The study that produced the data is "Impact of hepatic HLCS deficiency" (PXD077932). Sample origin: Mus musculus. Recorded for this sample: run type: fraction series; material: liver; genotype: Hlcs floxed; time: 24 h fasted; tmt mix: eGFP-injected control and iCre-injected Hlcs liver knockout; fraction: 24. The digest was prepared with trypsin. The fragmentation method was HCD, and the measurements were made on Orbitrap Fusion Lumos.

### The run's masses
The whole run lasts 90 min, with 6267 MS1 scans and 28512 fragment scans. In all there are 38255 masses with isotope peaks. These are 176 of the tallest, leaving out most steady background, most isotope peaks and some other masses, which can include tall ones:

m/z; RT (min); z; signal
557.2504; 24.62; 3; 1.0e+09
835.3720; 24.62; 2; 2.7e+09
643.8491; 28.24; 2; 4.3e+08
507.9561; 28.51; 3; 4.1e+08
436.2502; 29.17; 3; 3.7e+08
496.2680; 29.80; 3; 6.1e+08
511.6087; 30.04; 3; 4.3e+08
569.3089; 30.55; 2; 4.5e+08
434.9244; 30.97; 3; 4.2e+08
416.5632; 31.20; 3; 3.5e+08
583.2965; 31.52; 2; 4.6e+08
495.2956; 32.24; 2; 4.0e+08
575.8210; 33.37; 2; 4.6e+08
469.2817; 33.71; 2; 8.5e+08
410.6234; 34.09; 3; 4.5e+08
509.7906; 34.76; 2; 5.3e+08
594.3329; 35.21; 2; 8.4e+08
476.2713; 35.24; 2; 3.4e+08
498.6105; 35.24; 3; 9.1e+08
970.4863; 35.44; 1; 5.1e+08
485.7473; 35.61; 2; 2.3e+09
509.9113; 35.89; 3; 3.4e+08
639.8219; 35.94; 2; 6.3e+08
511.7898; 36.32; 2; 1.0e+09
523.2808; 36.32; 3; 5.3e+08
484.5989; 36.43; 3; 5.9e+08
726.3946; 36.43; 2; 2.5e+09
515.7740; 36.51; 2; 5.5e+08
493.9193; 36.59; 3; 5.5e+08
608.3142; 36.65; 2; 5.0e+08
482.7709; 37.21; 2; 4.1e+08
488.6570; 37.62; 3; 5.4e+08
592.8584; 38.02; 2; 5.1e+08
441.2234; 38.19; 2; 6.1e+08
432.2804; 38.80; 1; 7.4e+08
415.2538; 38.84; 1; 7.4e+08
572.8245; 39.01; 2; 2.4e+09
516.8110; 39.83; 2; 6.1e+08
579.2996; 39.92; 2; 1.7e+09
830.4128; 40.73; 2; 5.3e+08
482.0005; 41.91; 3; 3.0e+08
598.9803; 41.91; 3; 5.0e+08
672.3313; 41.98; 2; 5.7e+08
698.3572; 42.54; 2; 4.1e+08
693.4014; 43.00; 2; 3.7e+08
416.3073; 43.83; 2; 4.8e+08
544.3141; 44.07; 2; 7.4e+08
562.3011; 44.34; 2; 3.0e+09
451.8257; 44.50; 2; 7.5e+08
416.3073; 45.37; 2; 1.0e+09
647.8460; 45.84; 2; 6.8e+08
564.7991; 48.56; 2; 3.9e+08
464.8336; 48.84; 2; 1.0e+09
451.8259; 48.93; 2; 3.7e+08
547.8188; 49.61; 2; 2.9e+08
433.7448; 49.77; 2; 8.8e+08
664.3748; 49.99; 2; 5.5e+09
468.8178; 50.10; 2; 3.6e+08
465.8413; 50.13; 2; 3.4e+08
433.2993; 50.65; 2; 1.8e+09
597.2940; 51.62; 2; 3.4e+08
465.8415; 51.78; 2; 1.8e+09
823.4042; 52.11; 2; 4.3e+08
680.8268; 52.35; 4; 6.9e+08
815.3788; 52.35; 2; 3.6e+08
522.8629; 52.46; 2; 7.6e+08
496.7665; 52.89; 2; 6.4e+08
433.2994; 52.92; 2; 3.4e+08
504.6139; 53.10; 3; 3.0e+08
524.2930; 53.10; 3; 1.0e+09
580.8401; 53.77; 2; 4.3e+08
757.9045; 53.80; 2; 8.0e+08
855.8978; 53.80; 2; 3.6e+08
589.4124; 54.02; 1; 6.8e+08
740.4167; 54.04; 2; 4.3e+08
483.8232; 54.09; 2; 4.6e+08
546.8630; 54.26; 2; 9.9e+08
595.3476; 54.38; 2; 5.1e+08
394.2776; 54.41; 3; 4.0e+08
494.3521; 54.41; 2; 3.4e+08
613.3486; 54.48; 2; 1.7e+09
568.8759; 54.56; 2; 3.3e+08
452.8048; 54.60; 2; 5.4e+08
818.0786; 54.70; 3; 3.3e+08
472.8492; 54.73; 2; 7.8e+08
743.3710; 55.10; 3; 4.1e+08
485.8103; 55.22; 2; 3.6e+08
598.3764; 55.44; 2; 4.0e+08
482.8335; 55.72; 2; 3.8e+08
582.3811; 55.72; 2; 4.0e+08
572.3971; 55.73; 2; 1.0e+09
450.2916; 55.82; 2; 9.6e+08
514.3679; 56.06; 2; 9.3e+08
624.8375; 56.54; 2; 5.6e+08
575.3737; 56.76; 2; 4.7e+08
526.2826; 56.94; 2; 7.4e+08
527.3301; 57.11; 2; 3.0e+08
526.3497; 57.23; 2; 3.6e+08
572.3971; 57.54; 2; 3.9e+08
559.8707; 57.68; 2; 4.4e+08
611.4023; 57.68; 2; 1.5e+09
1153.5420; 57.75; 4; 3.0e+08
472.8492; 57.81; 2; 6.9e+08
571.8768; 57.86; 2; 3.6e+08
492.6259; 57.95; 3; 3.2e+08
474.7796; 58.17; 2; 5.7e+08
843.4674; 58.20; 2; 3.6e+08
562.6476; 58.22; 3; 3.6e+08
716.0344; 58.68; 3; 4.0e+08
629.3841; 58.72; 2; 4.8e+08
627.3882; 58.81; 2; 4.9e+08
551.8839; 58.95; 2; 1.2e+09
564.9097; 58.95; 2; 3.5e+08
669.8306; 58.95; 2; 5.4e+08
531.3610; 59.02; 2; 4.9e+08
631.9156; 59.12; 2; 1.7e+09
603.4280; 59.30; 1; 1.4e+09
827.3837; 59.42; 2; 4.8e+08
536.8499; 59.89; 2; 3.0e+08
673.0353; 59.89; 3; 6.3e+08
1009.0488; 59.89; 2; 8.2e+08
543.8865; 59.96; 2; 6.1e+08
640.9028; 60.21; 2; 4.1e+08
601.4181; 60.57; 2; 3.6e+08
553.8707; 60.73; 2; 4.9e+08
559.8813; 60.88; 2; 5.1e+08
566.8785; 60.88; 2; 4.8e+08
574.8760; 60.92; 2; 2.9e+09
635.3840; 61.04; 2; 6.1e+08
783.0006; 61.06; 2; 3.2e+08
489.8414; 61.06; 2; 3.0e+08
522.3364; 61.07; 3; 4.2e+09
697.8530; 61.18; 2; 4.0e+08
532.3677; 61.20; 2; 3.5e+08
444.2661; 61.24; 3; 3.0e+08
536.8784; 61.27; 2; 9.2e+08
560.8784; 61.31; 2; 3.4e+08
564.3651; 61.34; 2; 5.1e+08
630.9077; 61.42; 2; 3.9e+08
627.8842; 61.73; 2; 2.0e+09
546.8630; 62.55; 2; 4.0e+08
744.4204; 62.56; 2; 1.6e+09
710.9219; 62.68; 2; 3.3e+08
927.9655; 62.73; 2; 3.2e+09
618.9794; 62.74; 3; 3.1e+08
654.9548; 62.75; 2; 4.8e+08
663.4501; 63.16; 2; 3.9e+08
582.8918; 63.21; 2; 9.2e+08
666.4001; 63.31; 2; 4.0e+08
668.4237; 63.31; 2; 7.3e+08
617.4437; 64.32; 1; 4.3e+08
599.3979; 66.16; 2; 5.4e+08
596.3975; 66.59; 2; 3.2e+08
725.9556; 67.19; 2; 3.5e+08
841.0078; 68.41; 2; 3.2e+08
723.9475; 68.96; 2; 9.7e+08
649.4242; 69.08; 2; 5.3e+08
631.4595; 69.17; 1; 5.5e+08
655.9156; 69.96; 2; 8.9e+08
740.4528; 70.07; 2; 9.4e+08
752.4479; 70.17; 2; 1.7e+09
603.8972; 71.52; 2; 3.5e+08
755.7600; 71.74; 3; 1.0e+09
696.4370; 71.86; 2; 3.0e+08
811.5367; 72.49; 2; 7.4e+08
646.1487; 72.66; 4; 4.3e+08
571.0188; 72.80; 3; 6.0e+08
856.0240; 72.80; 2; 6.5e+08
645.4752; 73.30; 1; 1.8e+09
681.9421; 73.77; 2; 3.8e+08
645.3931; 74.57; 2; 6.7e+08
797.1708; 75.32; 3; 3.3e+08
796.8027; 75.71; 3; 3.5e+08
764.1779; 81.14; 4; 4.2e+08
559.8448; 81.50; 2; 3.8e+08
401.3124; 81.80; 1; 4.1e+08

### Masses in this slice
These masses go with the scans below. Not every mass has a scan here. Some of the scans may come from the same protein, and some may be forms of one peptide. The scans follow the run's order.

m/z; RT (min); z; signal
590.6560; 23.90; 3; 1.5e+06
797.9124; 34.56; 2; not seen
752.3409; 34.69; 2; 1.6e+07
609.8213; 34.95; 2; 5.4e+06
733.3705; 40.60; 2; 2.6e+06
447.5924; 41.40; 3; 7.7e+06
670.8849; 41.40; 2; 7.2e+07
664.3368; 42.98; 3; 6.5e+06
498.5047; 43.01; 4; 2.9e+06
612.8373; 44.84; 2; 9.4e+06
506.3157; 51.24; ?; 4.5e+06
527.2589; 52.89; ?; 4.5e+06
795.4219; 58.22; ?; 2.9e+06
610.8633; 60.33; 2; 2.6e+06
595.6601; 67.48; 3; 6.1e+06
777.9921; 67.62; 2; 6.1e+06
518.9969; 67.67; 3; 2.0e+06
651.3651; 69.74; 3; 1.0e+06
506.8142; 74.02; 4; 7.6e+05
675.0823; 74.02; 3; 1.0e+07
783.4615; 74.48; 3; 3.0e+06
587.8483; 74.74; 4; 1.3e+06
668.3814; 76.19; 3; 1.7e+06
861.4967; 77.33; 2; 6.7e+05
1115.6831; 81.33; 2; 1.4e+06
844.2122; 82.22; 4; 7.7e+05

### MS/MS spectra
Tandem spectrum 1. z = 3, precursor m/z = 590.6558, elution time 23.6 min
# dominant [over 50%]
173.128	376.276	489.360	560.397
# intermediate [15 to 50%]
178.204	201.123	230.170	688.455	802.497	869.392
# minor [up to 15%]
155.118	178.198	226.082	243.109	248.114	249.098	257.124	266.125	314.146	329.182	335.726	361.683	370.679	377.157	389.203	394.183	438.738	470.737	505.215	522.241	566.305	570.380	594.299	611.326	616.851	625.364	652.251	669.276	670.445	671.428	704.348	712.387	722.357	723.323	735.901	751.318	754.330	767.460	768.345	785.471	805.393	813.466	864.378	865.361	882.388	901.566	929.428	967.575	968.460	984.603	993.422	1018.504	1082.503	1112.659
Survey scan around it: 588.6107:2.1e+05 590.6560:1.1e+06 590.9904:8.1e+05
Candidates, best first:
1. TVQQHQM[Oxidation]VNQALK[TMT6plex] (99%)
Peak assignments: 376.276 (y1) | 489.360 (y2) | 560.397 (y3) | 688.455 (y4) | 802.497 (y5) | 901.566 (y6) | 201.123 (b2) | 329.182 (b3) | 594.299 (b5) | 722.357 (b6) | 361.683 (b6++) | 869.392 (b7) | 968.460 (b8) | 1082.503 (b9) | 670.445 (y4-H2O) | 671.428 (y4-NH3) | 785.471 (y5-NH3) | 984.603 (y7-CH4SO) | 1112.659 (y8-CH4SO) | 704.348 (b6-H2O) | 805.393 (b7-CH4SO) | 1018.504 (b9-CH4SO) | 173.128 (a2) | 566.305 (a5) | 243.109 (int NQ) | 257.124 (int QQ) | 266.125 (int QH) | 314.146 (int NQA) | 394.183 (int QQH) | 522.241 (int QQHQ) | 230.170 (cleaved tag)

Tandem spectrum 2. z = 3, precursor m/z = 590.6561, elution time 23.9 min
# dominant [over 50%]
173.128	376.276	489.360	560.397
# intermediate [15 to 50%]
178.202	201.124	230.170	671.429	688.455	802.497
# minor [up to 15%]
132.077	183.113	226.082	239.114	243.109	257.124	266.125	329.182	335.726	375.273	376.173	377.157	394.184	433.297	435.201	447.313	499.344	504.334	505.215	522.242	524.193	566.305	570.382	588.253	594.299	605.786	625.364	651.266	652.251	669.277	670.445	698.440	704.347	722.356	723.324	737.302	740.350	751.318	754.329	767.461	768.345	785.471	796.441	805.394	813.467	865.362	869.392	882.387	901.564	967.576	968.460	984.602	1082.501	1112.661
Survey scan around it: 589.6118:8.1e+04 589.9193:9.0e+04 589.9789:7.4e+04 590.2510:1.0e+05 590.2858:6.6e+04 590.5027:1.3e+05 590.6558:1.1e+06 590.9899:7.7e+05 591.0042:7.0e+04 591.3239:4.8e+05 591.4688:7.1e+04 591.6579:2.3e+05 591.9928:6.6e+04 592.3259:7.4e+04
The same precursor as scan 1 and at about the same time. The peaks in common include that scan's b8, b9, y1, y2, y3, y4, y5 and y6.
Candidates, best first:
1. TVQQHQM[Oxidation]VNQALK[TMT6plex] (99%)
Peak assignments: 376.276 (y1) | 489.360 (y2) | 560.397 (y3) | 688.455 (y4) | 802.497 (y5) | 901.564 (y6) | 201.124 (b2) | 329.182 (b3) | 594.299 (b5) | 722.356 (b6) | 869.392 (b7) | 435.201 (b7++) | 968.460 (b8) | 1082.501 (b9) | 605.786 (b10++) | 670.445 (y4-H2O) | 671.429 (y4-NH3) | 785.471 (y5-NH3) | 984.602 (y7-CH4SO) | 1112.661 (y8-CH4SO) | 183.113 (b2-H2O) | 704.347 (b6-H2O) | 805.394 (b7-CH4SO) | 173.128 (a2) | 566.305 (a5) | 243.109 (int NQ) | 257.124 (int QQ) | 266.125 (int QH) | 394.184 (int QQH) | 522.242 (int QQHQ) | 230.170 (cleaved tag)

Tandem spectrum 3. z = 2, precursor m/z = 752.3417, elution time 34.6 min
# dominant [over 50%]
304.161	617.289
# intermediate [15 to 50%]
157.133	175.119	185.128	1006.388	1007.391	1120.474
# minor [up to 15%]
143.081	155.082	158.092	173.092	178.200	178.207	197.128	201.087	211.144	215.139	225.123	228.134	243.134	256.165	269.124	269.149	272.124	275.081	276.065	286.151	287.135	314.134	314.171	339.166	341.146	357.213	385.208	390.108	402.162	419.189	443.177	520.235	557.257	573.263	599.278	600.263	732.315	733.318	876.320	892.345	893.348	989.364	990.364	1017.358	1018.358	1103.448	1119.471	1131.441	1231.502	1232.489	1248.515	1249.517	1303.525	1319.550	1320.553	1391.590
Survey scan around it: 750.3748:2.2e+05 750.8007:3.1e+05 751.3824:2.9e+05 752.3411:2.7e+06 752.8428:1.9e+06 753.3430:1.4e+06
Candidates, best first:
1. IAAELNC[Carbamidomethyl]DPTDER (99%)
Peak assignments: 175.119 (y1) | 304.161 (y2) | 419.189 (y3) | 520.235 (y4) | 617.289 (y5) | 732.315 (y6) | 892.345 (y7) | 1006.388 (y8) | 1119.471 (y9) | 1248.515 (y10) | 1319.550 (y11) | 185.128 (b2) | 256.165 (b3) | 385.208 (b4) | 158.092 (y1-NH3) | 286.151 (y2-H2O) | 287.135 (y2-NH3) | 402.162 (y3-NH3) | 599.278 (y5-H2O) | 600.263 (y5-NH3) | 989.364 (y8-NH3) | 157.133 (a2) | 357.213 (a4) | 143.081 (int AA) | 173.092 (int AE-CO) | 201.087 (int AE) | 215.139 (int EL-CO) | 225.123 (int EL-H2O) | 228.134 (int LN) | 243.134 (int EL) | 272.124 (int AAE) | 275.081 (int NC[Carbamidomethyl]) | 276.065 (int C[Carbamidomethyl]D) | 314.134 (int DPT) | 314.171 (int AEL) | 390.108 (int NC[Carbamidomethyl]D) | 443.177 (int PTDE)

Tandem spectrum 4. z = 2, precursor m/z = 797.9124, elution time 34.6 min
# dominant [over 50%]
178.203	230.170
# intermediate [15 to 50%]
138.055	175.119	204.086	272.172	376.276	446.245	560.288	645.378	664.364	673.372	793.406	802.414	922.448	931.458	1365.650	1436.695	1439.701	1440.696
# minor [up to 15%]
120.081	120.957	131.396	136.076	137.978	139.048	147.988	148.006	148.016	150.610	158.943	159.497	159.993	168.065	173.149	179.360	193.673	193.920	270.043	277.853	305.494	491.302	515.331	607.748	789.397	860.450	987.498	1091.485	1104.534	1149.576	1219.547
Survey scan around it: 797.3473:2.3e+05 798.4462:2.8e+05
Candidates, best first:
1. [TMT6plex]-TDNIEEC[Carbamidomethyl]QK[TMT6plex] (99%)
Peak assignments: 376.276 (y1) | 664.364 (y3) | 793.406 (y4) | 922.448 (y5) | 1149.576 (y7) | 446.245 (b2) | 560.288 (b3) | 673.372 (b4) | 802.414 (b5) | 931.458 (b6) | 1091.485 (b7) | 1219.547 (b8) | 645.378 (a4) | 789.397 (precursor-NH3++) | 230.170 (cleaved tag)

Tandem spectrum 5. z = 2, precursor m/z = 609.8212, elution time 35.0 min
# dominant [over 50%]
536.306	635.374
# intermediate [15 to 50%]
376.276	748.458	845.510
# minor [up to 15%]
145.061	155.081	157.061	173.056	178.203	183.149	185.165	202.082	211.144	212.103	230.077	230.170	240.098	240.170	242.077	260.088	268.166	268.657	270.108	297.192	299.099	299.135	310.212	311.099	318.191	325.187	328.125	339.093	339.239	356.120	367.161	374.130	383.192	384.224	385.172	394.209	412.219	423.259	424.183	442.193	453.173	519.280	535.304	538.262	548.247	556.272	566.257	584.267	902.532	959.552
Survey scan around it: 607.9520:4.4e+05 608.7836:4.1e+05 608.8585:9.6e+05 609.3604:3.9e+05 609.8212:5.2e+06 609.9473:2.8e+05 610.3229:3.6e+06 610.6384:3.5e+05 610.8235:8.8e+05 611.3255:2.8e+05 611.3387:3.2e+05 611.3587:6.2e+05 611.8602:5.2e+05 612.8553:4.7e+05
Candidates, best first:
1. GDSGGPLVC[Carbamidomethyl]K[TMT6plex] (99%)
Peak assignments: 376.276 (y1) | 536.306 (y2) | 635.374 (y3) | 748.458 (y4) | 845.510 (y5) | 423.259 (y5++) | 902.532 (y6) | 959.552 (y7) | 173.056 (b2) | 260.088 (b3) | 374.130 (b5) | 584.267 (b7) | 519.280 (y2-NH3) | 242.077 (b3-H2O) | 299.099 (b4-H2O) | 356.120 (b5-H2O) | 453.173 (b6-H2O) | 566.257 (b7-H2O) | 145.061 (a2) | 556.272 (a7) | 155.081 (int GP) | 183.149 (int PL-CO) | 202.082 (int SGG) | 211.144 (int PL) | 212.103 (int GGP) | 268.166 (int GPL) | 299.135 (int SGGP) | 310.212 (int PLV) | 325.187 (int GGPL) | 230.170 (cleaved tag)

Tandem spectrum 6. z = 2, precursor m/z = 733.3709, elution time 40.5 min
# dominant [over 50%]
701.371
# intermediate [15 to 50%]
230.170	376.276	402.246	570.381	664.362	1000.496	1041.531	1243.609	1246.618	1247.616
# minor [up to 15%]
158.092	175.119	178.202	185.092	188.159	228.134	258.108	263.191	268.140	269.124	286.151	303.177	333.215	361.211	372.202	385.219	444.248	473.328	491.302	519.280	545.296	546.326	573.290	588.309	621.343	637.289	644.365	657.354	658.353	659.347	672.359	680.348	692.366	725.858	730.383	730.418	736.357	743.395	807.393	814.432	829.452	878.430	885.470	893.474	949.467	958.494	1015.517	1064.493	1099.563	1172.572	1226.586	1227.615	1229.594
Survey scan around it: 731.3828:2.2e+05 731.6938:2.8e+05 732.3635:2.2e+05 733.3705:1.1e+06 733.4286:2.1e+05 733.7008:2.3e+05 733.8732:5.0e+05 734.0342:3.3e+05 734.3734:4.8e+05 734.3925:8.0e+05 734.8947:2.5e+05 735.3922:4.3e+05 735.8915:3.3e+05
Candidates, best first:
1. [TMT6plex]-MM[Oxidation]EVAAADVQR (98%)
Peak assignments: 175.119 (y1) | 303.177 (y2) | 402.246 (y3) | 588.309 (y5) | 659.347 (y6) | 730.383 (y7) | 829.452 (y8) | 958.494 (y9) | 361.211 (b1) | 637.289 (b3) | 736.357 (b4) | 807.393 (b5) | 878.430 (b6) | 949.467 (b7) | 1064.493 (b8) | 158.092 (y1-NH3) | 286.151 (y2-NH3) | 385.219 (y3-NH3) | 1041.531 (y10-CH4SO) | 444.248 (b2-CH4SO) | 573.290 (b3-CH4SO) | 672.359 (b4-CH4SO) | 743.395 (b5-CH4SO) | 814.432 (b6-CH4SO) | 885.470 (b7-CH4SO) | 1000.496 (b8-CH4SO) | 1099.563 (b9-CH4SO) | 1227.615 (b10-CH4SO) | 333.215 (a1) | 701.371 (precursor-CH4SO++) | 258.108 (int AAD) | 230.170 (cleaved tag)

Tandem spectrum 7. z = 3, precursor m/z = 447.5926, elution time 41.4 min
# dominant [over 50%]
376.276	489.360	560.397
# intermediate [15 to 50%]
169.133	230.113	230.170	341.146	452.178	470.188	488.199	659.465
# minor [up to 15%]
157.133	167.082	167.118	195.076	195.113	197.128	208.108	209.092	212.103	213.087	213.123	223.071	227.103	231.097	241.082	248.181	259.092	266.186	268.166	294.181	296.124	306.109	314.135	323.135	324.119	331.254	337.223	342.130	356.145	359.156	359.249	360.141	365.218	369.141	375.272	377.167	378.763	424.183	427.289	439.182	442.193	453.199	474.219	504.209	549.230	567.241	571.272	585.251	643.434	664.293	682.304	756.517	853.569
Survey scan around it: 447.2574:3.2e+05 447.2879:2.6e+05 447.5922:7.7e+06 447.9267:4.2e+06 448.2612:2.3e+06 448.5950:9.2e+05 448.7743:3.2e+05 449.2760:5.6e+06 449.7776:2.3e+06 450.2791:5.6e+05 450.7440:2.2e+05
Candidates, best first:
1. EETQPPVALK[TMT6plex] (99%)
Peak assignments: 376.276 (y1) | 489.360 (y2) | 560.397 (y3) | 659.465 (y4) | 756.517 (y5) | 378.763 (y5++) | 853.569 (y6) | 427.289 (y6++) | 259.092 (b2) | 360.141 (b3) | 488.199 (b4) | 585.251 (b5) | 682.304 (b6) | 359.249 (y1-NH3) | 241.082 (b2-H2O) | 342.130 (b3-H2O) | 470.188 (b4-H2O) | 567.241 (b5-H2O) | 664.293 (b6-H2O) | 231.097 (a2) | 167.118 (int PP-CO) | 169.133 (int PV-CO) | 195.113 (int PP) | 197.128 (int PV) | 212.103 (int TQ-H2O) | 230.113 (int TQ) | 268.166 (int PVA) | 294.181 (int PPV) | 341.146 (int ETQ-H2O) | 359.156 (int ETQ) | 365.218 (int PPVA) | 230.170 (cleaved tag)

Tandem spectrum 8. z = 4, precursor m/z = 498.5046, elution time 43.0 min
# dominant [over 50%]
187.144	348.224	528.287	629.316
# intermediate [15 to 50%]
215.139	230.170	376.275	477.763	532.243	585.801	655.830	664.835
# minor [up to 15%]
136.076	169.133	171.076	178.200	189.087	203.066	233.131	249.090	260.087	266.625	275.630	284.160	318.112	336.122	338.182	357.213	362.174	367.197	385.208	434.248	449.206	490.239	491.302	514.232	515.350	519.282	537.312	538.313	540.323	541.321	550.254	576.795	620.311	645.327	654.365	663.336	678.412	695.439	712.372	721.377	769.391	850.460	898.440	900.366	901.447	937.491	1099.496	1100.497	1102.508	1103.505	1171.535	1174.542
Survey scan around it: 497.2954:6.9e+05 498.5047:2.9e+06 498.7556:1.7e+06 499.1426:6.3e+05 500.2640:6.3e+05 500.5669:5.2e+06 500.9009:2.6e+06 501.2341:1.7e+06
Candidates, best first:
1. TLSTM[Oxidation]IASDTSGDYRK[TMT6plex] (99%)
Peak assignments: 376.275 (y1) | 695.439 (y3) | 348.224 (y3++) | 434.248 (y5++) | 477.763 (y6++) | 528.287 (y7++) | 585.801 (y8++) | 629.316 (y9++) | 664.835 (y10++) | 721.377 (y11++) | 215.139 (b2) | 550.254 (b5) | 663.336 (b6) | 515.350 (y2-NH3) | 678.412 (y3-NH3) | 850.460 (y5-NH3) | 937.491 (y6-NH3) | 519.282 (y7-H2O++) | 576.795 (y8-H2O++) | 620.311 (y9-H2O++) | 655.830 (y10-H2O++) | 712.372 (y11-H2O++) | 284.160 (b3-H2O) | 385.208 (b4-H2O) | 532.243 (b5-H2O) | 645.327 (b6-H2O) | 187.144 (a2) | 171.076 (int ST-H2O) | 189.087 (int ST) | 203.066 (int SD) | 249.090 (int TM[Oxidation]) | 260.087 (int SGD) | 318.112 (int STM[Oxidation]-H2O) | 336.122 (int STM[Oxidation]) | 362.174 (int TM[Oxidation]I) | 449.206 (int LSTM[Oxidation]) | 136.076 (immonium Y) | 230.170 (cleaved tag)

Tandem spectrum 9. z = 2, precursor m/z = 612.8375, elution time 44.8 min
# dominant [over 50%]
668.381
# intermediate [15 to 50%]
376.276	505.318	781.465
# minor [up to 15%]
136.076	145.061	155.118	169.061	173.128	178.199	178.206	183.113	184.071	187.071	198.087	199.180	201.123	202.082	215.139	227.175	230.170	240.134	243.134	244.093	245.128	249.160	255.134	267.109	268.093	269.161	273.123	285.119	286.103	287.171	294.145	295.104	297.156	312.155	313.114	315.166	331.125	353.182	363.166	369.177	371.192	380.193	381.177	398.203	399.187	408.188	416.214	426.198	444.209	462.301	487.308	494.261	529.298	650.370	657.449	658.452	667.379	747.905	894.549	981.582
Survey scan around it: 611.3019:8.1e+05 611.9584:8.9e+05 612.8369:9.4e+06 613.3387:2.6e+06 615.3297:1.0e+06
Candidates, best first:
1. EGGSLIYEK[TMT6plex] (99%)
Peak assignments: 376.276 (y1) | 505.318 (y2) | 668.381 (y3) | 781.465 (y4) | 894.549 (y5) | 981.582 (y6) | 187.071 (b2) | 244.093 (b3) | 331.125 (b4) | 444.209 (b5) | 487.308 (y2-H2O) | 650.370 (y3-H2O) | 169.061 (b2-H2O) | 313.114 (b4-H2O) | 426.198 (b5-H2O) | 416.214 (a5) | 145.061 (int GS) | 173.128 (int SL-CO) | 183.113 (int SL-H2O) | 184.071 (int GGS-H2O) | 199.180 (int LI-CO) | 201.123 (int SL) | 202.082 (int GGS) | 227.175 (int LI) | 315.166 (int GGSL) | 136.076 (immonium Y) | 230.170 (cleaved tag)

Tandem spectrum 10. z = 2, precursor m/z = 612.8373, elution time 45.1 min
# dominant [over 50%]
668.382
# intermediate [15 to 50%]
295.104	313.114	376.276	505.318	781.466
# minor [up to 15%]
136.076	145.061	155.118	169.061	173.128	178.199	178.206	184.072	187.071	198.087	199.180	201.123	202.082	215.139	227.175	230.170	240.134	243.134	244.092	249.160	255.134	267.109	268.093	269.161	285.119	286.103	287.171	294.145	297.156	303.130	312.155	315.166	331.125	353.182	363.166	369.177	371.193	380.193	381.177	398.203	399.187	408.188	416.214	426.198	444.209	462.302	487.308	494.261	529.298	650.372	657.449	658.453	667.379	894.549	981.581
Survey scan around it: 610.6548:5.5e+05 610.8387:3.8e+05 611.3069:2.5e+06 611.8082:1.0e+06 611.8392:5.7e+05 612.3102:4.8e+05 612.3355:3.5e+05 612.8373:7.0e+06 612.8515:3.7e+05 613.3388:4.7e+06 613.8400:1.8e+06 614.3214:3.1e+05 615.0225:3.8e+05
Same precursor as scan 9 and at about the same time. The peaks in common include scan 9's b4, b5, y1, y2, y3, y4, y5 and y6.
Candidates, best first:
1. EGGSLIYEK[TMT6plex] (99%)
Peak assignments: 376.276 (y1) | 505.318 (y2) | 668.382 (y3) | 781.466 (y4) | 894.549 (y5) | 981.581 (y6) | 187.071 (b2) | 244.092 (b3) | 331.125 (b4) | 444.209 (b5) | 487.308 (y2-H2O) | 650.372 (y3-H2O) | 169.061 (b2-H2O) | 313.114 (b4-H2O) | 426.198 (b5-H2O) | 303.130 (a4) | 416.214 (a5) | 145.061 (int GS) | 173.128 (int SL-CO) | 184.072 (int GGS-H2O) | 199.180 (int LI-CO) | 201.123 (int SL) | 202.082 (int GGS) | 227.175 (int LI) | 315.166 (int GGSL) | 136.076 (immonium Y) | 230.170 (cleaved tag)

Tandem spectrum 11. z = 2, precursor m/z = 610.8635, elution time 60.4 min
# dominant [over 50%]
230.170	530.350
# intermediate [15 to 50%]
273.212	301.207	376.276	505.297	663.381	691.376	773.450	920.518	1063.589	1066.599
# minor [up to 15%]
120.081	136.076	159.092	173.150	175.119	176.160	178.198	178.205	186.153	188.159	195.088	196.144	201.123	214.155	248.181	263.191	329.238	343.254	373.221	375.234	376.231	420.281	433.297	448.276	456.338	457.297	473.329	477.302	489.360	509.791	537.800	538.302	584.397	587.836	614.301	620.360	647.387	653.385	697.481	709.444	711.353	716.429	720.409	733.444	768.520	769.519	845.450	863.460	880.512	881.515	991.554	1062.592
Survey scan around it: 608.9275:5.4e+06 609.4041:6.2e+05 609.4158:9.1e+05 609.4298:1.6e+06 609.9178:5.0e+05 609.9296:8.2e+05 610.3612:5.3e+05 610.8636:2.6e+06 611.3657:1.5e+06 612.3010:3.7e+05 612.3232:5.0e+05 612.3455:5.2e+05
Candidates, best first:
1. [TMT6plex]-AFGWPGK[TMT6plex] (99%)
Peak assignments: 376.276 (y1) | 433.297 (y2) | 530.350 (y3) | 716.429 (y4) | 773.450 (y5) | 920.518 (y6) | 301.207 (b1) | 448.276 (b2) | 505.297 (b3) | 691.376 (b4) | 845.450 (b6) | 273.212 (a1) | 420.281 (a2) | 477.302 (a3) | 663.381 (a4) | 120.081 (immonium F) | 159.092 (immonium W) | 230.170 (cleaved tag)

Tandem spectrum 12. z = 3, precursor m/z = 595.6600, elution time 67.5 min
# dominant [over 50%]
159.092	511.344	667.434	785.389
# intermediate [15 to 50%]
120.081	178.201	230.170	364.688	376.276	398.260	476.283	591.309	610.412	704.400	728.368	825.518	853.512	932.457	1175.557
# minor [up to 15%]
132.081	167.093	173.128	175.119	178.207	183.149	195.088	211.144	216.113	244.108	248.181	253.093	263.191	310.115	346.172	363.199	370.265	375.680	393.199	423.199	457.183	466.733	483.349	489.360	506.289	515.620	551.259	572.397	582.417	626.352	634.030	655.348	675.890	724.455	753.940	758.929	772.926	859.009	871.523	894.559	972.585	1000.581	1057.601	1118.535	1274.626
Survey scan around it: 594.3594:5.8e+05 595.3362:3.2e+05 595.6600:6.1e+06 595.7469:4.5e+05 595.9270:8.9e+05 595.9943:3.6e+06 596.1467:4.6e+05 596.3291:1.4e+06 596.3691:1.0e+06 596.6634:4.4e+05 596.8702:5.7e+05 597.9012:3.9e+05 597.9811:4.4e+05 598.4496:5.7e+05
Candidates, best first:
1. [TMT6plex]-PALVGWFGHDLSTR (99%)
Peak assignments: 175.119 (y1) | 363.199 (y3) | 476.283 (y4) | 591.309 (y5) | 728.368 (y6) | 364.688 (y6++) | 785.389 (y7) | 393.199 (y7++) | 932.457 (y8) | 466.733 (y8++) | 1118.535 (y9) | 1175.557 (y10) | 1274.626 (y11) | 398.260 (b2) | 511.344 (b3) | 610.412 (b4) | 667.434 (b5) | 853.512 (b6) | 1000.581 (b7) | 1057.601 (b8) | 655.348 (b10++) | 346.172 (y3-NH3) | 551.259 (y9-NH3++) | 370.265 (a2) | 483.349 (a3) | 582.417 (a4) | 825.518 (a6) | 972.585 (a7) | 167.093 (int GH-CO) | 195.088 (int GH) | 216.113 (int GW-CO) | 244.108 (int GW) | 253.093 (int HD) | 310.115 (int GHD) | 423.199 (int GHDL) | 457.183 (int FGHD) | 120.081 (immonium F) | 159.092 (immonium W) | 230.170 (cleaved tag)

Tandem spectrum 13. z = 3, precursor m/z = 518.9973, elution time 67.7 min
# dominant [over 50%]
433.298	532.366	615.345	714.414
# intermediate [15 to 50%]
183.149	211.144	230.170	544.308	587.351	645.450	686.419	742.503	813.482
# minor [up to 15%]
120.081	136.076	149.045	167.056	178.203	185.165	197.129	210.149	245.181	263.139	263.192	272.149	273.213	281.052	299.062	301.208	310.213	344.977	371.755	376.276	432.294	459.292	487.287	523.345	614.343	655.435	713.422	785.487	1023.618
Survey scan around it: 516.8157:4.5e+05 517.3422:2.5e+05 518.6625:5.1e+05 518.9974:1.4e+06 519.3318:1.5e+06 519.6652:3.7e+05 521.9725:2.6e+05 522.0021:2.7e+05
Candidates, best first:
1. [TMT6plex]-AWGAVVPLVGK[TMT6plex] (99%)
Peak assignments: 376.276 (y1) | 433.298 (y2) | 532.366 (y3) | 645.450 (y4) | 742.503 (y5) | 371.755 (y5++) | 301.208 (b1) | 487.287 (b2) | 544.308 (b3) | 615.345 (b4) | 714.414 (b5) | 813.482 (b6) | 1023.618 (b8) | 273.213 (a1) | 459.292 (a2) | 587.351 (a4) | 686.419 (a5) | 785.487 (a6) | 183.149 (int PL-CO) | 197.129 (int VP) | 211.144 (int PL) | 310.213 (int VPL) | 230.170 (cleaved tag)

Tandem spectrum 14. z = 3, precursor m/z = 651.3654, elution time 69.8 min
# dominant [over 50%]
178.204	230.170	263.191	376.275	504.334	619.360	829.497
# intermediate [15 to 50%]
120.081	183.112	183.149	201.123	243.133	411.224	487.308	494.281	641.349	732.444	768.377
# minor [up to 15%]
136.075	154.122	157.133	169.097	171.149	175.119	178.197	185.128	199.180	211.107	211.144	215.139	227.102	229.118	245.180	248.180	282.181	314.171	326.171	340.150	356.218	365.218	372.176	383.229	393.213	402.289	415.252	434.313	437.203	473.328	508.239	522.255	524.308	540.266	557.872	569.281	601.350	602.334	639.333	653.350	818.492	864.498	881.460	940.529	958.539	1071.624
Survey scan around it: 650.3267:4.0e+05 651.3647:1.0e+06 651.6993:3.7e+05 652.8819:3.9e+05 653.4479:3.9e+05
Candidates, best first:
1. EVEPALELLEPIDQK[TMT6plex] (99%)
Peak assignments: 376.275 (y1) | 504.334 (y2) | 619.360 (y3) | 732.444 (y4) | 829.497 (y5) | 415.252 (y5++) | 958.539 (y6) | 1071.624 (y7) | 229.118 (b2) | 639.333 (b6) | 768.377 (b7) | 881.460 (b8) | 487.308 (y2-NH3) | 601.350 (y3-H2O) | 602.334 (y3-NH3) | 940.529 (y6-H2O) | 211.107 (b2-H2O) | 340.150 (b3-H2O) | 437.203 (b4-H2O) | 508.239 (b5-H2O) | 201.123 (a2) | 157.133 (int AL-CO) | 169.097 (int PA) | 183.149 (int PI-CO) | 185.128 (int AL) | 211.144 (int PI) | 215.139 (int LE-CO) | 227.102 (int EP) | 243.133 (int LE) | 282.181 (int PAL) | 314.171 (int ALE) | 326.171 (int VEP) | 356.218 (int LEL) | 411.224 (int EPAL) | 524.308 (int PALEL) | 230.170 (cleaved tag)

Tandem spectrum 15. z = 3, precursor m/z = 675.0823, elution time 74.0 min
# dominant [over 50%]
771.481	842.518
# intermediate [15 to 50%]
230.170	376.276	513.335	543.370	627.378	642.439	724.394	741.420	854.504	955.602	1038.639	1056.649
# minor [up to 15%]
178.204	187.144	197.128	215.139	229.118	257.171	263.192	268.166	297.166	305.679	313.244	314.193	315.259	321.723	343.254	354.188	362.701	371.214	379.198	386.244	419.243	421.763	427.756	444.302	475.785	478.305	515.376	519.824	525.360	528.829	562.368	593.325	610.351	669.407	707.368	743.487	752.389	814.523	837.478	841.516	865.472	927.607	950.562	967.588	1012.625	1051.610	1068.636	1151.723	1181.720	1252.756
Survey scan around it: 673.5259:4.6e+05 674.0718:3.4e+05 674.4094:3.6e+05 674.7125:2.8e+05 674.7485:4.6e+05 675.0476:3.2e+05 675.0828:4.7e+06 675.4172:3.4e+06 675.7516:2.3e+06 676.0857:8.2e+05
Candidates, best first:
1. [TMT6plex]-ITVVEALTLLNNHK[TMT6plex] (99%)
Peak assignments: 376.276 (y1) | 513.335 (y2) | 257.171 (y2++) | 627.378 (y3) | 314.193 (y3++) | 741.420 (y4) | 371.214 (y4++) | 854.504 (y5) | 427.756 (y5++) | 967.588 (y6) | 1068.636 (y7) | 1181.720 (y8) | 1252.756 (y9) | 343.254 (b1) | 444.302 (b2) | 543.370 (b3) | 642.439 (b4) | 771.481 (b5) | 842.518 (b6) | 955.602 (b7) | 1056.649 (b8) | 610.351 (y3-NH3) | 305.679 (y3-NH3++) | 724.394 (y4-NH3) | 362.701 (y4-NH3++) | 837.478 (y5-NH3) | 419.243 (y5-NH3++) | 950.562 (y6-NH3) | 475.785 (y6-NH3++) | 1051.610 (y7-NH3) | 525.360 (b3-H2O) | 1038.639 (b8-H2O) | 1151.723 (b9-H2O) | 315.259 (a1) | 515.376 (a3) | 743.487 (a5) | 814.523 (a6) | 927.607 (a7) | 669.407 (precursor-NH3+++) | 187.144 (int LT-CO) | 197.128 (int LT-H2O) | 215.139 (int LT) | 229.118 (int VE) | 230.170 (cleaved tag)

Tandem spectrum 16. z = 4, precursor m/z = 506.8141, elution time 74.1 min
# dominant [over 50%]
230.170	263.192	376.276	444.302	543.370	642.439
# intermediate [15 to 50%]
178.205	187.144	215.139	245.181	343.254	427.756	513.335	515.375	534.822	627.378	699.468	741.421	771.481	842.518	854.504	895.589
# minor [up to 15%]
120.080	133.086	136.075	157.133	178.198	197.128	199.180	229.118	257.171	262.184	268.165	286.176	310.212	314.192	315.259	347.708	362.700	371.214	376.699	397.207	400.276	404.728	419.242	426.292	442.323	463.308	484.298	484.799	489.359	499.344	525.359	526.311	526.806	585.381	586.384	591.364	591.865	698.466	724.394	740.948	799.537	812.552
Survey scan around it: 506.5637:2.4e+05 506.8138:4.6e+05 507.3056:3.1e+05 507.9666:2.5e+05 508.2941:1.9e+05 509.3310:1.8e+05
Candidates, best first:
1. [TMT6plex]-ITVVEALTLLNNHK[TMT6plex] via the M+1 peak (99%)
Peak assignments: 376.276 (y1) | 513.335 (y2) | 257.171 (y2++) | 627.378 (y3) | 314.192 (y3++) | 741.421 (y4) | 371.214 (y4++) | 854.504 (y5) | 427.756 (y5++) | 484.298 (y6++) | 534.822 (y7++) | 591.364 (y8++) | 343.254 (b1) | 444.302 (b2) | 543.370 (b3) | 642.439 (b4) | 771.481 (b5) | 842.518 (b6) | 724.394 (y4-NH3) | 362.700 (y4-NH3++) | 419.242 (y5-NH3++) | 526.311 (y7-NH3++) | 426.292 (b2-H2O) | 525.359 (b3-H2O) | 315.259 (a1) | 515.375 (a3) | 187.144 (int LT-CO) | 197.128 (int LT-H2O) | 215.139 (int LT) | 229.118 (int VE) | 268.165 (int ALT-H2O) | 286.176 (int ALT) | 230.170 (cleaved tag) | 484.799 (y6++ isotope) | 591.865 (y8++ isotope)

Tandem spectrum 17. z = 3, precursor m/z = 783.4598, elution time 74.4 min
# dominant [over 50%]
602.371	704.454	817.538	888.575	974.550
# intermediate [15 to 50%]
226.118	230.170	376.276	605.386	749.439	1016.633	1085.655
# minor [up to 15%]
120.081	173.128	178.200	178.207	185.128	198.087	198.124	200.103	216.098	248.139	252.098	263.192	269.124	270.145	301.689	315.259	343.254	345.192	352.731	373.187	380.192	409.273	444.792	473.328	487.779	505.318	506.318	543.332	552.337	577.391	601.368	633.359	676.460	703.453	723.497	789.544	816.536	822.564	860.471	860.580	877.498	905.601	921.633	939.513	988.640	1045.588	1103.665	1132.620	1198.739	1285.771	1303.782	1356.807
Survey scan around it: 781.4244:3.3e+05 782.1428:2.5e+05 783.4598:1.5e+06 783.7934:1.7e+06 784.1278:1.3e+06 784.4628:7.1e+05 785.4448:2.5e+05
Candidates, best first:
1. [TMT6plex]-IYVVLAQSISAPQFPEK[TMT6plex] (99%)
Peak assignments: 376.276 (y1) | 505.318 (y2) | 602.371 (y3) | 301.689 (y3++) | 749.439 (y4) | 877.498 (y5) | 974.550 (y6) | 487.779 (y6++) | 1045.588 (y7) | 1132.620 (y8) | 343.254 (b1) | 506.318 (b2) | 605.386 (b3) | 704.454 (b4) | 817.538 (b5) | 888.575 (b6) | 1016.633 (b7) | 1103.665 (b8) | 1303.782 (b10) | 860.471 (y5-NH3) | 1085.655 (b8-H2O) | 1198.739 (b9-H2O) | 1285.771 (b10-H2O) | 1356.807 (b11-H2O) | 315.259 (a1) | 577.391 (a3) | 676.460 (a4) | 789.544 (a5) | 860.580 (a6) | 988.640 (a7) | 185.128 (int LA) | 198.087 (int QS-H2O) | 198.124 (int PQ-CO) | 200.103 (int AQ) | 216.098 (int QS) | 226.118 (int PQ) | 373.187 (int PQF) | 120.081 (immonium F) | 230.170 (cleaved tag)

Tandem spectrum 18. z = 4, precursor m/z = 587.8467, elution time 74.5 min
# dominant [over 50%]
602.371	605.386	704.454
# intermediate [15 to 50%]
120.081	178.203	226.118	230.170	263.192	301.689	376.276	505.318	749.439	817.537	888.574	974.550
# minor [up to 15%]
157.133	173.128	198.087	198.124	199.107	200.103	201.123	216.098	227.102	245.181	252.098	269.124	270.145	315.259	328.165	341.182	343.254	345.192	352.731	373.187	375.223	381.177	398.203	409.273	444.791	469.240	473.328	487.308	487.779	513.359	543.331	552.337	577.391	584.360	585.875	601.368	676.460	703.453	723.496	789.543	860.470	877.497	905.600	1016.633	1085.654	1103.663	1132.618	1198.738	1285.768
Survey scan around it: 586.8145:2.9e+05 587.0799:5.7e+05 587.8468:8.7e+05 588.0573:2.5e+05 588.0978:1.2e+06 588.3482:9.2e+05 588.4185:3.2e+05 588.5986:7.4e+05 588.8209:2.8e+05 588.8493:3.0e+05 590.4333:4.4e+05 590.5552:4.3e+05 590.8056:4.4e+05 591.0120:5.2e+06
The same neutral mass as scan 17, at another charge and at about the same time. Shared peaks include that scan's y2, y3, y3++, y4, y5, y6, y6++ and y8.
Candidates, best first:
1. [TMT6plex]-IYVVLAQSISAPQFPEK[TMT6plex] (99%)
Peak assignments: 376.276 (y1) | 505.318 (y2) | 602.371 (y3) | 301.689 (y3++) | 749.439 (y4) | 375.223 (y4++) | 877.497 (y5) | 974.550 (y6) | 487.779 (y6++) | 1132.618 (y8) | 343.254 (b1) | 605.386 (b3) | 704.454 (b4) | 817.537 (b5) | 888.574 (b6) | 1016.633 (b7) | 1103.663 (b8) | 487.308 (y2-H2O) | 584.360 (y3-H2O) | 860.470 (y5-NH3) | 1085.654 (b8-H2O) | 1198.738 (b9-H2O) | 1285.768 (b10-H2O) | 315.259 (a1) | 577.391 (a3) | 676.460 (a4) | 789.543 (a5) | 173.128 (int SI-CO) | 198.087 (int QS-H2O) | 198.124 (int PQ-CO) | 199.107 (int PE-CO) | 200.103 (int AQ) | 201.123 (int SI) | 216.098 (int QS) | 226.118 (int PQ) | 227.102 (int PE) | 373.187 (int PQF) | 120.081 (immonium F) | 230.170 (cleaved tag)

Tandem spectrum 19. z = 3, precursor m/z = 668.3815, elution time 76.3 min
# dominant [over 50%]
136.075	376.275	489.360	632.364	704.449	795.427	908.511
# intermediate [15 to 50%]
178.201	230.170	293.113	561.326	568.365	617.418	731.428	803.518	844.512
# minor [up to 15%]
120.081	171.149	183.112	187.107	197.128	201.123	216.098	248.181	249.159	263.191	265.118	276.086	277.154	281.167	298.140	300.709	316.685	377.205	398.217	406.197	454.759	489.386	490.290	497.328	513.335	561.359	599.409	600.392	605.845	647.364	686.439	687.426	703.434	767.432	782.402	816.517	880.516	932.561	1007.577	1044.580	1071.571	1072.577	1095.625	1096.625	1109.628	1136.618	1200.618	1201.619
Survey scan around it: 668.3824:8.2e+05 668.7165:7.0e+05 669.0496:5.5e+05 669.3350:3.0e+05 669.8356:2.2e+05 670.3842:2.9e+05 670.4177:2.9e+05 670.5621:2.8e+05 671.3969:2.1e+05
Candidates, best first:
1. [TMT6plex]-M[Oxidation]LAAYLYEVSQLK[TMT6plex] (99%)
Peak assignments: 376.275 (y1) | 489.360 (y2) | 617.418 (y3) | 704.449 (y4) | 803.518 (y5) | 932.561 (y6) | 1095.625 (y7) | 377.205 (b1) | 490.290 (b2) | 561.326 (b3) | 632.364 (b4) | 795.427 (b5) | 908.511 (b6) | 1071.571 (b7) | 1200.618 (b8) | 599.409 (y3-H2O) | 600.392 (y3-NH3) | 686.439 (y4-H2O) | 687.426 (y4-NH3) | 497.328 (b3-CH4SO) | 568.365 (b4-CH4SO) | 731.428 (b5-CH4SO) | 844.512 (b6-CH4SO) | 1007.577 (b7-CH4SO) | 1136.618 (b8-CH4SO) | 767.432 (a5) | 880.516 (a6) | 187.107 (int VS) | 216.098 (int SQ) | 249.159 (int YL-CO) | 265.118 (int YE-CO) | 277.154 (int YL) | 293.113 (int YE) | 406.197 (int LYE) | 136.075 (immonium Y) | 230.170 (cleaved tag) | 1096.625 (y7 isotope)

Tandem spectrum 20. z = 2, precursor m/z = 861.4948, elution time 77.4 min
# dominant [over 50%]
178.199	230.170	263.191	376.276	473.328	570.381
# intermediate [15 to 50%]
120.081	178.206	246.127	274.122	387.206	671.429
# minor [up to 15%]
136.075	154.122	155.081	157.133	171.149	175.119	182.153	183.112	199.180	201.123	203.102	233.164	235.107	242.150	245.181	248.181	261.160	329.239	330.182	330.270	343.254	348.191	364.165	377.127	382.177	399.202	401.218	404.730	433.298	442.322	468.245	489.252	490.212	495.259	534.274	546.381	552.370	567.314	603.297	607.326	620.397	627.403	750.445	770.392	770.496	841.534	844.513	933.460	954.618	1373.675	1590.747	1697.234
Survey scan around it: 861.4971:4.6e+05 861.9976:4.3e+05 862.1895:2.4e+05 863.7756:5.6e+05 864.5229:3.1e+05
Candidates, best first:
1. C[Carbamidomethyl]LLFSFLAVTPPK[TMT6plex] (99%)
Peak assignments: 376.276 (y1) | 473.328 (y2) | 570.381 (y3) | 671.429 (y4) | 770.496 (y5) | 841.534 (y6) | 954.618 (y7) | 274.122 (b2) | 387.206 (b3) | 534.274 (b4) | 552.370 (y3-H2O) | 603.297 (b5-H2O) | 246.127 (a2) | 183.112 (int VT-H2O) | 201.123 (int VT) | 233.164 (int LF-CO) | 235.107 (int FS) | 261.160 (int LF) | 330.182 (int LFS-H2O) | 348.191 (int LFS) | 364.165 (int FSF-H2O) | 382.177 (int FSF) | 495.259 (int LFSF) | 120.081 (immonium F) | 230.170 (cleaved tag)

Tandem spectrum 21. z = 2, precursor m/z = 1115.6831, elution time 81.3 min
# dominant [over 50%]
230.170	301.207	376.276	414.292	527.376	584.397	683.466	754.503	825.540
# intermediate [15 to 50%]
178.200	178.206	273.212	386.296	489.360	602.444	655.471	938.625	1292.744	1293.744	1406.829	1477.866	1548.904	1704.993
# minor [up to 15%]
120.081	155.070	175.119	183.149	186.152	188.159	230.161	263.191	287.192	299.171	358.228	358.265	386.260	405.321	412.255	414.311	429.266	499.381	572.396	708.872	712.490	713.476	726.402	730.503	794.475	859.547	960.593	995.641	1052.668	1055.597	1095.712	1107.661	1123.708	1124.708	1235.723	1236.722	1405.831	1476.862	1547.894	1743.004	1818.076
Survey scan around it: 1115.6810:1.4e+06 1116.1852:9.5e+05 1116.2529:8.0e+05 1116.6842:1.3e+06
Candidates, best first:
1. [TMT6plex]-ALIGVAAIGGAFTEQILK[TMT6plex] (99%)
Peak assignments: 376.276 (y1) | 489.360 (y2) | 602.444 (y3) | 730.503 (y4) | 859.547 (y5) | 960.593 (y6) | 1107.661 (y7) | 1235.723 (y9) | 1292.744 (y10) | 1405.831 (y11) | 1476.862 (y12) | 1547.894 (y13) | 301.207 (b1) | 414.292 (b2) | 527.376 (b3) | 584.397 (b4) | 683.466 (b5) | 754.503 (b6) | 825.540 (b7) | 938.625 (b8) | 995.641 (b9) | 1052.668 (b10) | 1123.708 (b11) | 358.265 (y1-H2O) | 712.490 (y4-H2O) | 713.476 (y4-NH3) | 273.212 (a1) | 386.296 (a2) | 499.381 (a3) | 655.471 (a5) | 1095.712 (a11) | 299.171 (int GVAA) | 120.081 (immonium F) | 230.170 (cleaved tag) | 1124.708 (b11 isotope) | 1293.744 (y10 isotope)

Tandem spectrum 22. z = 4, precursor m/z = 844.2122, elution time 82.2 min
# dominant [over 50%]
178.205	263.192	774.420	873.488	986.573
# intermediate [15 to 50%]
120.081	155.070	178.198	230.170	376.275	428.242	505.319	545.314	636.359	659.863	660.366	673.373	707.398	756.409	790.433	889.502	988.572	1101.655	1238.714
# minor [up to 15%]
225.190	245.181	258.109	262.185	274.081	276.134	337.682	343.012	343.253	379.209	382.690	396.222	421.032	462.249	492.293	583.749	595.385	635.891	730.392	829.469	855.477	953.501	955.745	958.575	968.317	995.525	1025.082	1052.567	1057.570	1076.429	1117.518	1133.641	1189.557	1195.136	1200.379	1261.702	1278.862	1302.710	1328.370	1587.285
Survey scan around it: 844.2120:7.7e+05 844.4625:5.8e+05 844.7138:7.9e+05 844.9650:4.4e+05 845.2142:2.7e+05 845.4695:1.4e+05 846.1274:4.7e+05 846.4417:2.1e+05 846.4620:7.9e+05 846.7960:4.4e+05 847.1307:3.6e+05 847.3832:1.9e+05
Candidates, best first:
1. [TMT6plex]-LSDQTVLFQGAGEAALGIAHLVVM[Oxidation]AMEK[TMT6plex] (99%)
Peak assignments: 376.275 (y1) | 505.319 (y2) | 636.359 (y3) | 707.398 (y4) | 953.501 (y6) | 1052.567 (y7) | 1302.710 (y9) | 343.253 (b1) | 545.314 (b3) | 673.373 (b4) | 774.420 (b5) | 873.488 (b6) | 986.573 (b7) | 1133.641 (b8) | 1261.702 (b9) | 790.433 (y5-CH4SO) | 889.502 (y6-CH4SO) | 988.572 (y7-CH4SO) | 1101.655 (y8-CH4SO) | 1238.714 (y9-CH4SO) | 756.409 (b5-H2O) | 855.477 (b6-H2O) | 958.575 (a7) | 258.109 (int AGE) | 379.209 (int GIAH) | 120.081 (immonium F) | 230.170 (cleaved tag)

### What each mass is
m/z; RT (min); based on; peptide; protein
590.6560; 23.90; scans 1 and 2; TVQQHQM[Oxidation]VNQALK[TMT6plex]; Bola3
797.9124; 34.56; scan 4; [TMT6plex]-TDNIEEC[Carbamidomethyl]QK[TMT6plex]; Klkb1
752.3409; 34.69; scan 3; IAAELNC[Carbamidomethyl]DPTDER; Kynu
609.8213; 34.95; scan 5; GDSGGPLVC[Carbamidomethyl]K[TMT6plex]; Klkb1 (or a close relative)
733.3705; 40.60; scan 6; [TMT6plex]-MM[Oxidation]EVAAADVQR; Cndp2
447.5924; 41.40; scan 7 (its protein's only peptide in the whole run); EETQPPVALK[TMT6plex]; Serbp1 (rests on one peptide)
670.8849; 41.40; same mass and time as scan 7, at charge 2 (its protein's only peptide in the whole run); EETQPPVALK[TMT6plex]; Serbp1 (rests on one peptide)
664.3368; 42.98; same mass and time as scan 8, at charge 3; TLSTM[Oxidation]IASDTSGDYRK[TMT6plex]; Anxa7
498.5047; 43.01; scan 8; TLSTM[Oxidation]IASDTSGDYRK[TMT6plex]; Anxa7
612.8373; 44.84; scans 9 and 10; EGGSLIYEK[TMT6plex]; Slc38a4
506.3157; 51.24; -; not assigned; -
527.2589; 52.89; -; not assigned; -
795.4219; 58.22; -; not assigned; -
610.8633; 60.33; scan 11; [TMT6plex]-AFGWPGK[TMT6plex]; Slc38a4
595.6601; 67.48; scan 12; [TMT6plex]-PALVGWFGHDLSTR; Kynu
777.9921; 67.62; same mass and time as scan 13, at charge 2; [TMT6plex]-AWGAVVPLVGK[TMT6plex]; Cyrib
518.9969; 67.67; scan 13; [TMT6plex]-AWGAVVPLVGK[TMT6plex]; Cyrib
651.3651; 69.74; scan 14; EVEPALELLEPIDQK[TMT6plex]; Gdi1
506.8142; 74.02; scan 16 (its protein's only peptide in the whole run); [TMT6plex]-ITVVEALTLLNNHK[TMT6plex] via the M+1 peak; Ndufaf4 (rests on one peptide)
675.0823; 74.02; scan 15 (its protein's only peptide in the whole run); [TMT6plex]-ITVVEALTLLNNHK[TMT6plex]; Ndufaf4 (rests on one peptide)
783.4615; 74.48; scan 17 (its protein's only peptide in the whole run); [TMT6plex]-IYVVLAQSISAPQFPEK[TMT6plex]; Pctp (rests on one peptide)
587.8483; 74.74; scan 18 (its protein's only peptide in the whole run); [TMT6plex]-IYVVLAQSISAPQFPEK[TMT6plex]; Pctp (rests on one peptide)
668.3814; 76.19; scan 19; [TMT6plex]-M[Oxidation]LAAYLYEVSQLK[TMT6plex]; Cndp2
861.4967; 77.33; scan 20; C[Carbamidomethyl]LLFSFLAVTPPK[TMT6plex]; Klkb1
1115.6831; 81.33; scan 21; [TMT6plex]-ALIGVAAIGGAFTEQILK[TMT6plex]; Me1
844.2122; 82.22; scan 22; [TMT6plex]-LSDQTVLFQGAGEAALGIAHLVVM[Oxidation]AMEK[TMT6plex]; Me1

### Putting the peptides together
- Scans 3 and 12: 2 peptides of Kynureninase (Kynu, Q9CXF0). These scans cover residues 16-28 and 300-313 of its 464 residues.
- Scans 4, 5 and 20: 3 peptides of Plasma kallikrein (Klkb1, P26262). These scans cover residues 57-69, 131-139 and 576-585 of its 638 residues. 1 of the peptides could also come from a close relative.
- Scans 6 and 19: 2 peptides of Cytosolic non-specific dipeptidase (Cndp2, Q9D1A2). These scans cover residues 44-54 and 462-474 of its 475 residues.
- Scans 9, 10 and 11: 2 peptides of Sodium-coupled neutral amino acid transporter 4 (Slc38a4, Q8R1S9). These scans cover residues 132-140 and 145-151 of its 547 residues.
- Scans 21 and 22: 2 peptides of NADP-dependent malic enzyme (Me1, P06801). These scans cover residues 292-319 and 375-392 of its 572 residues.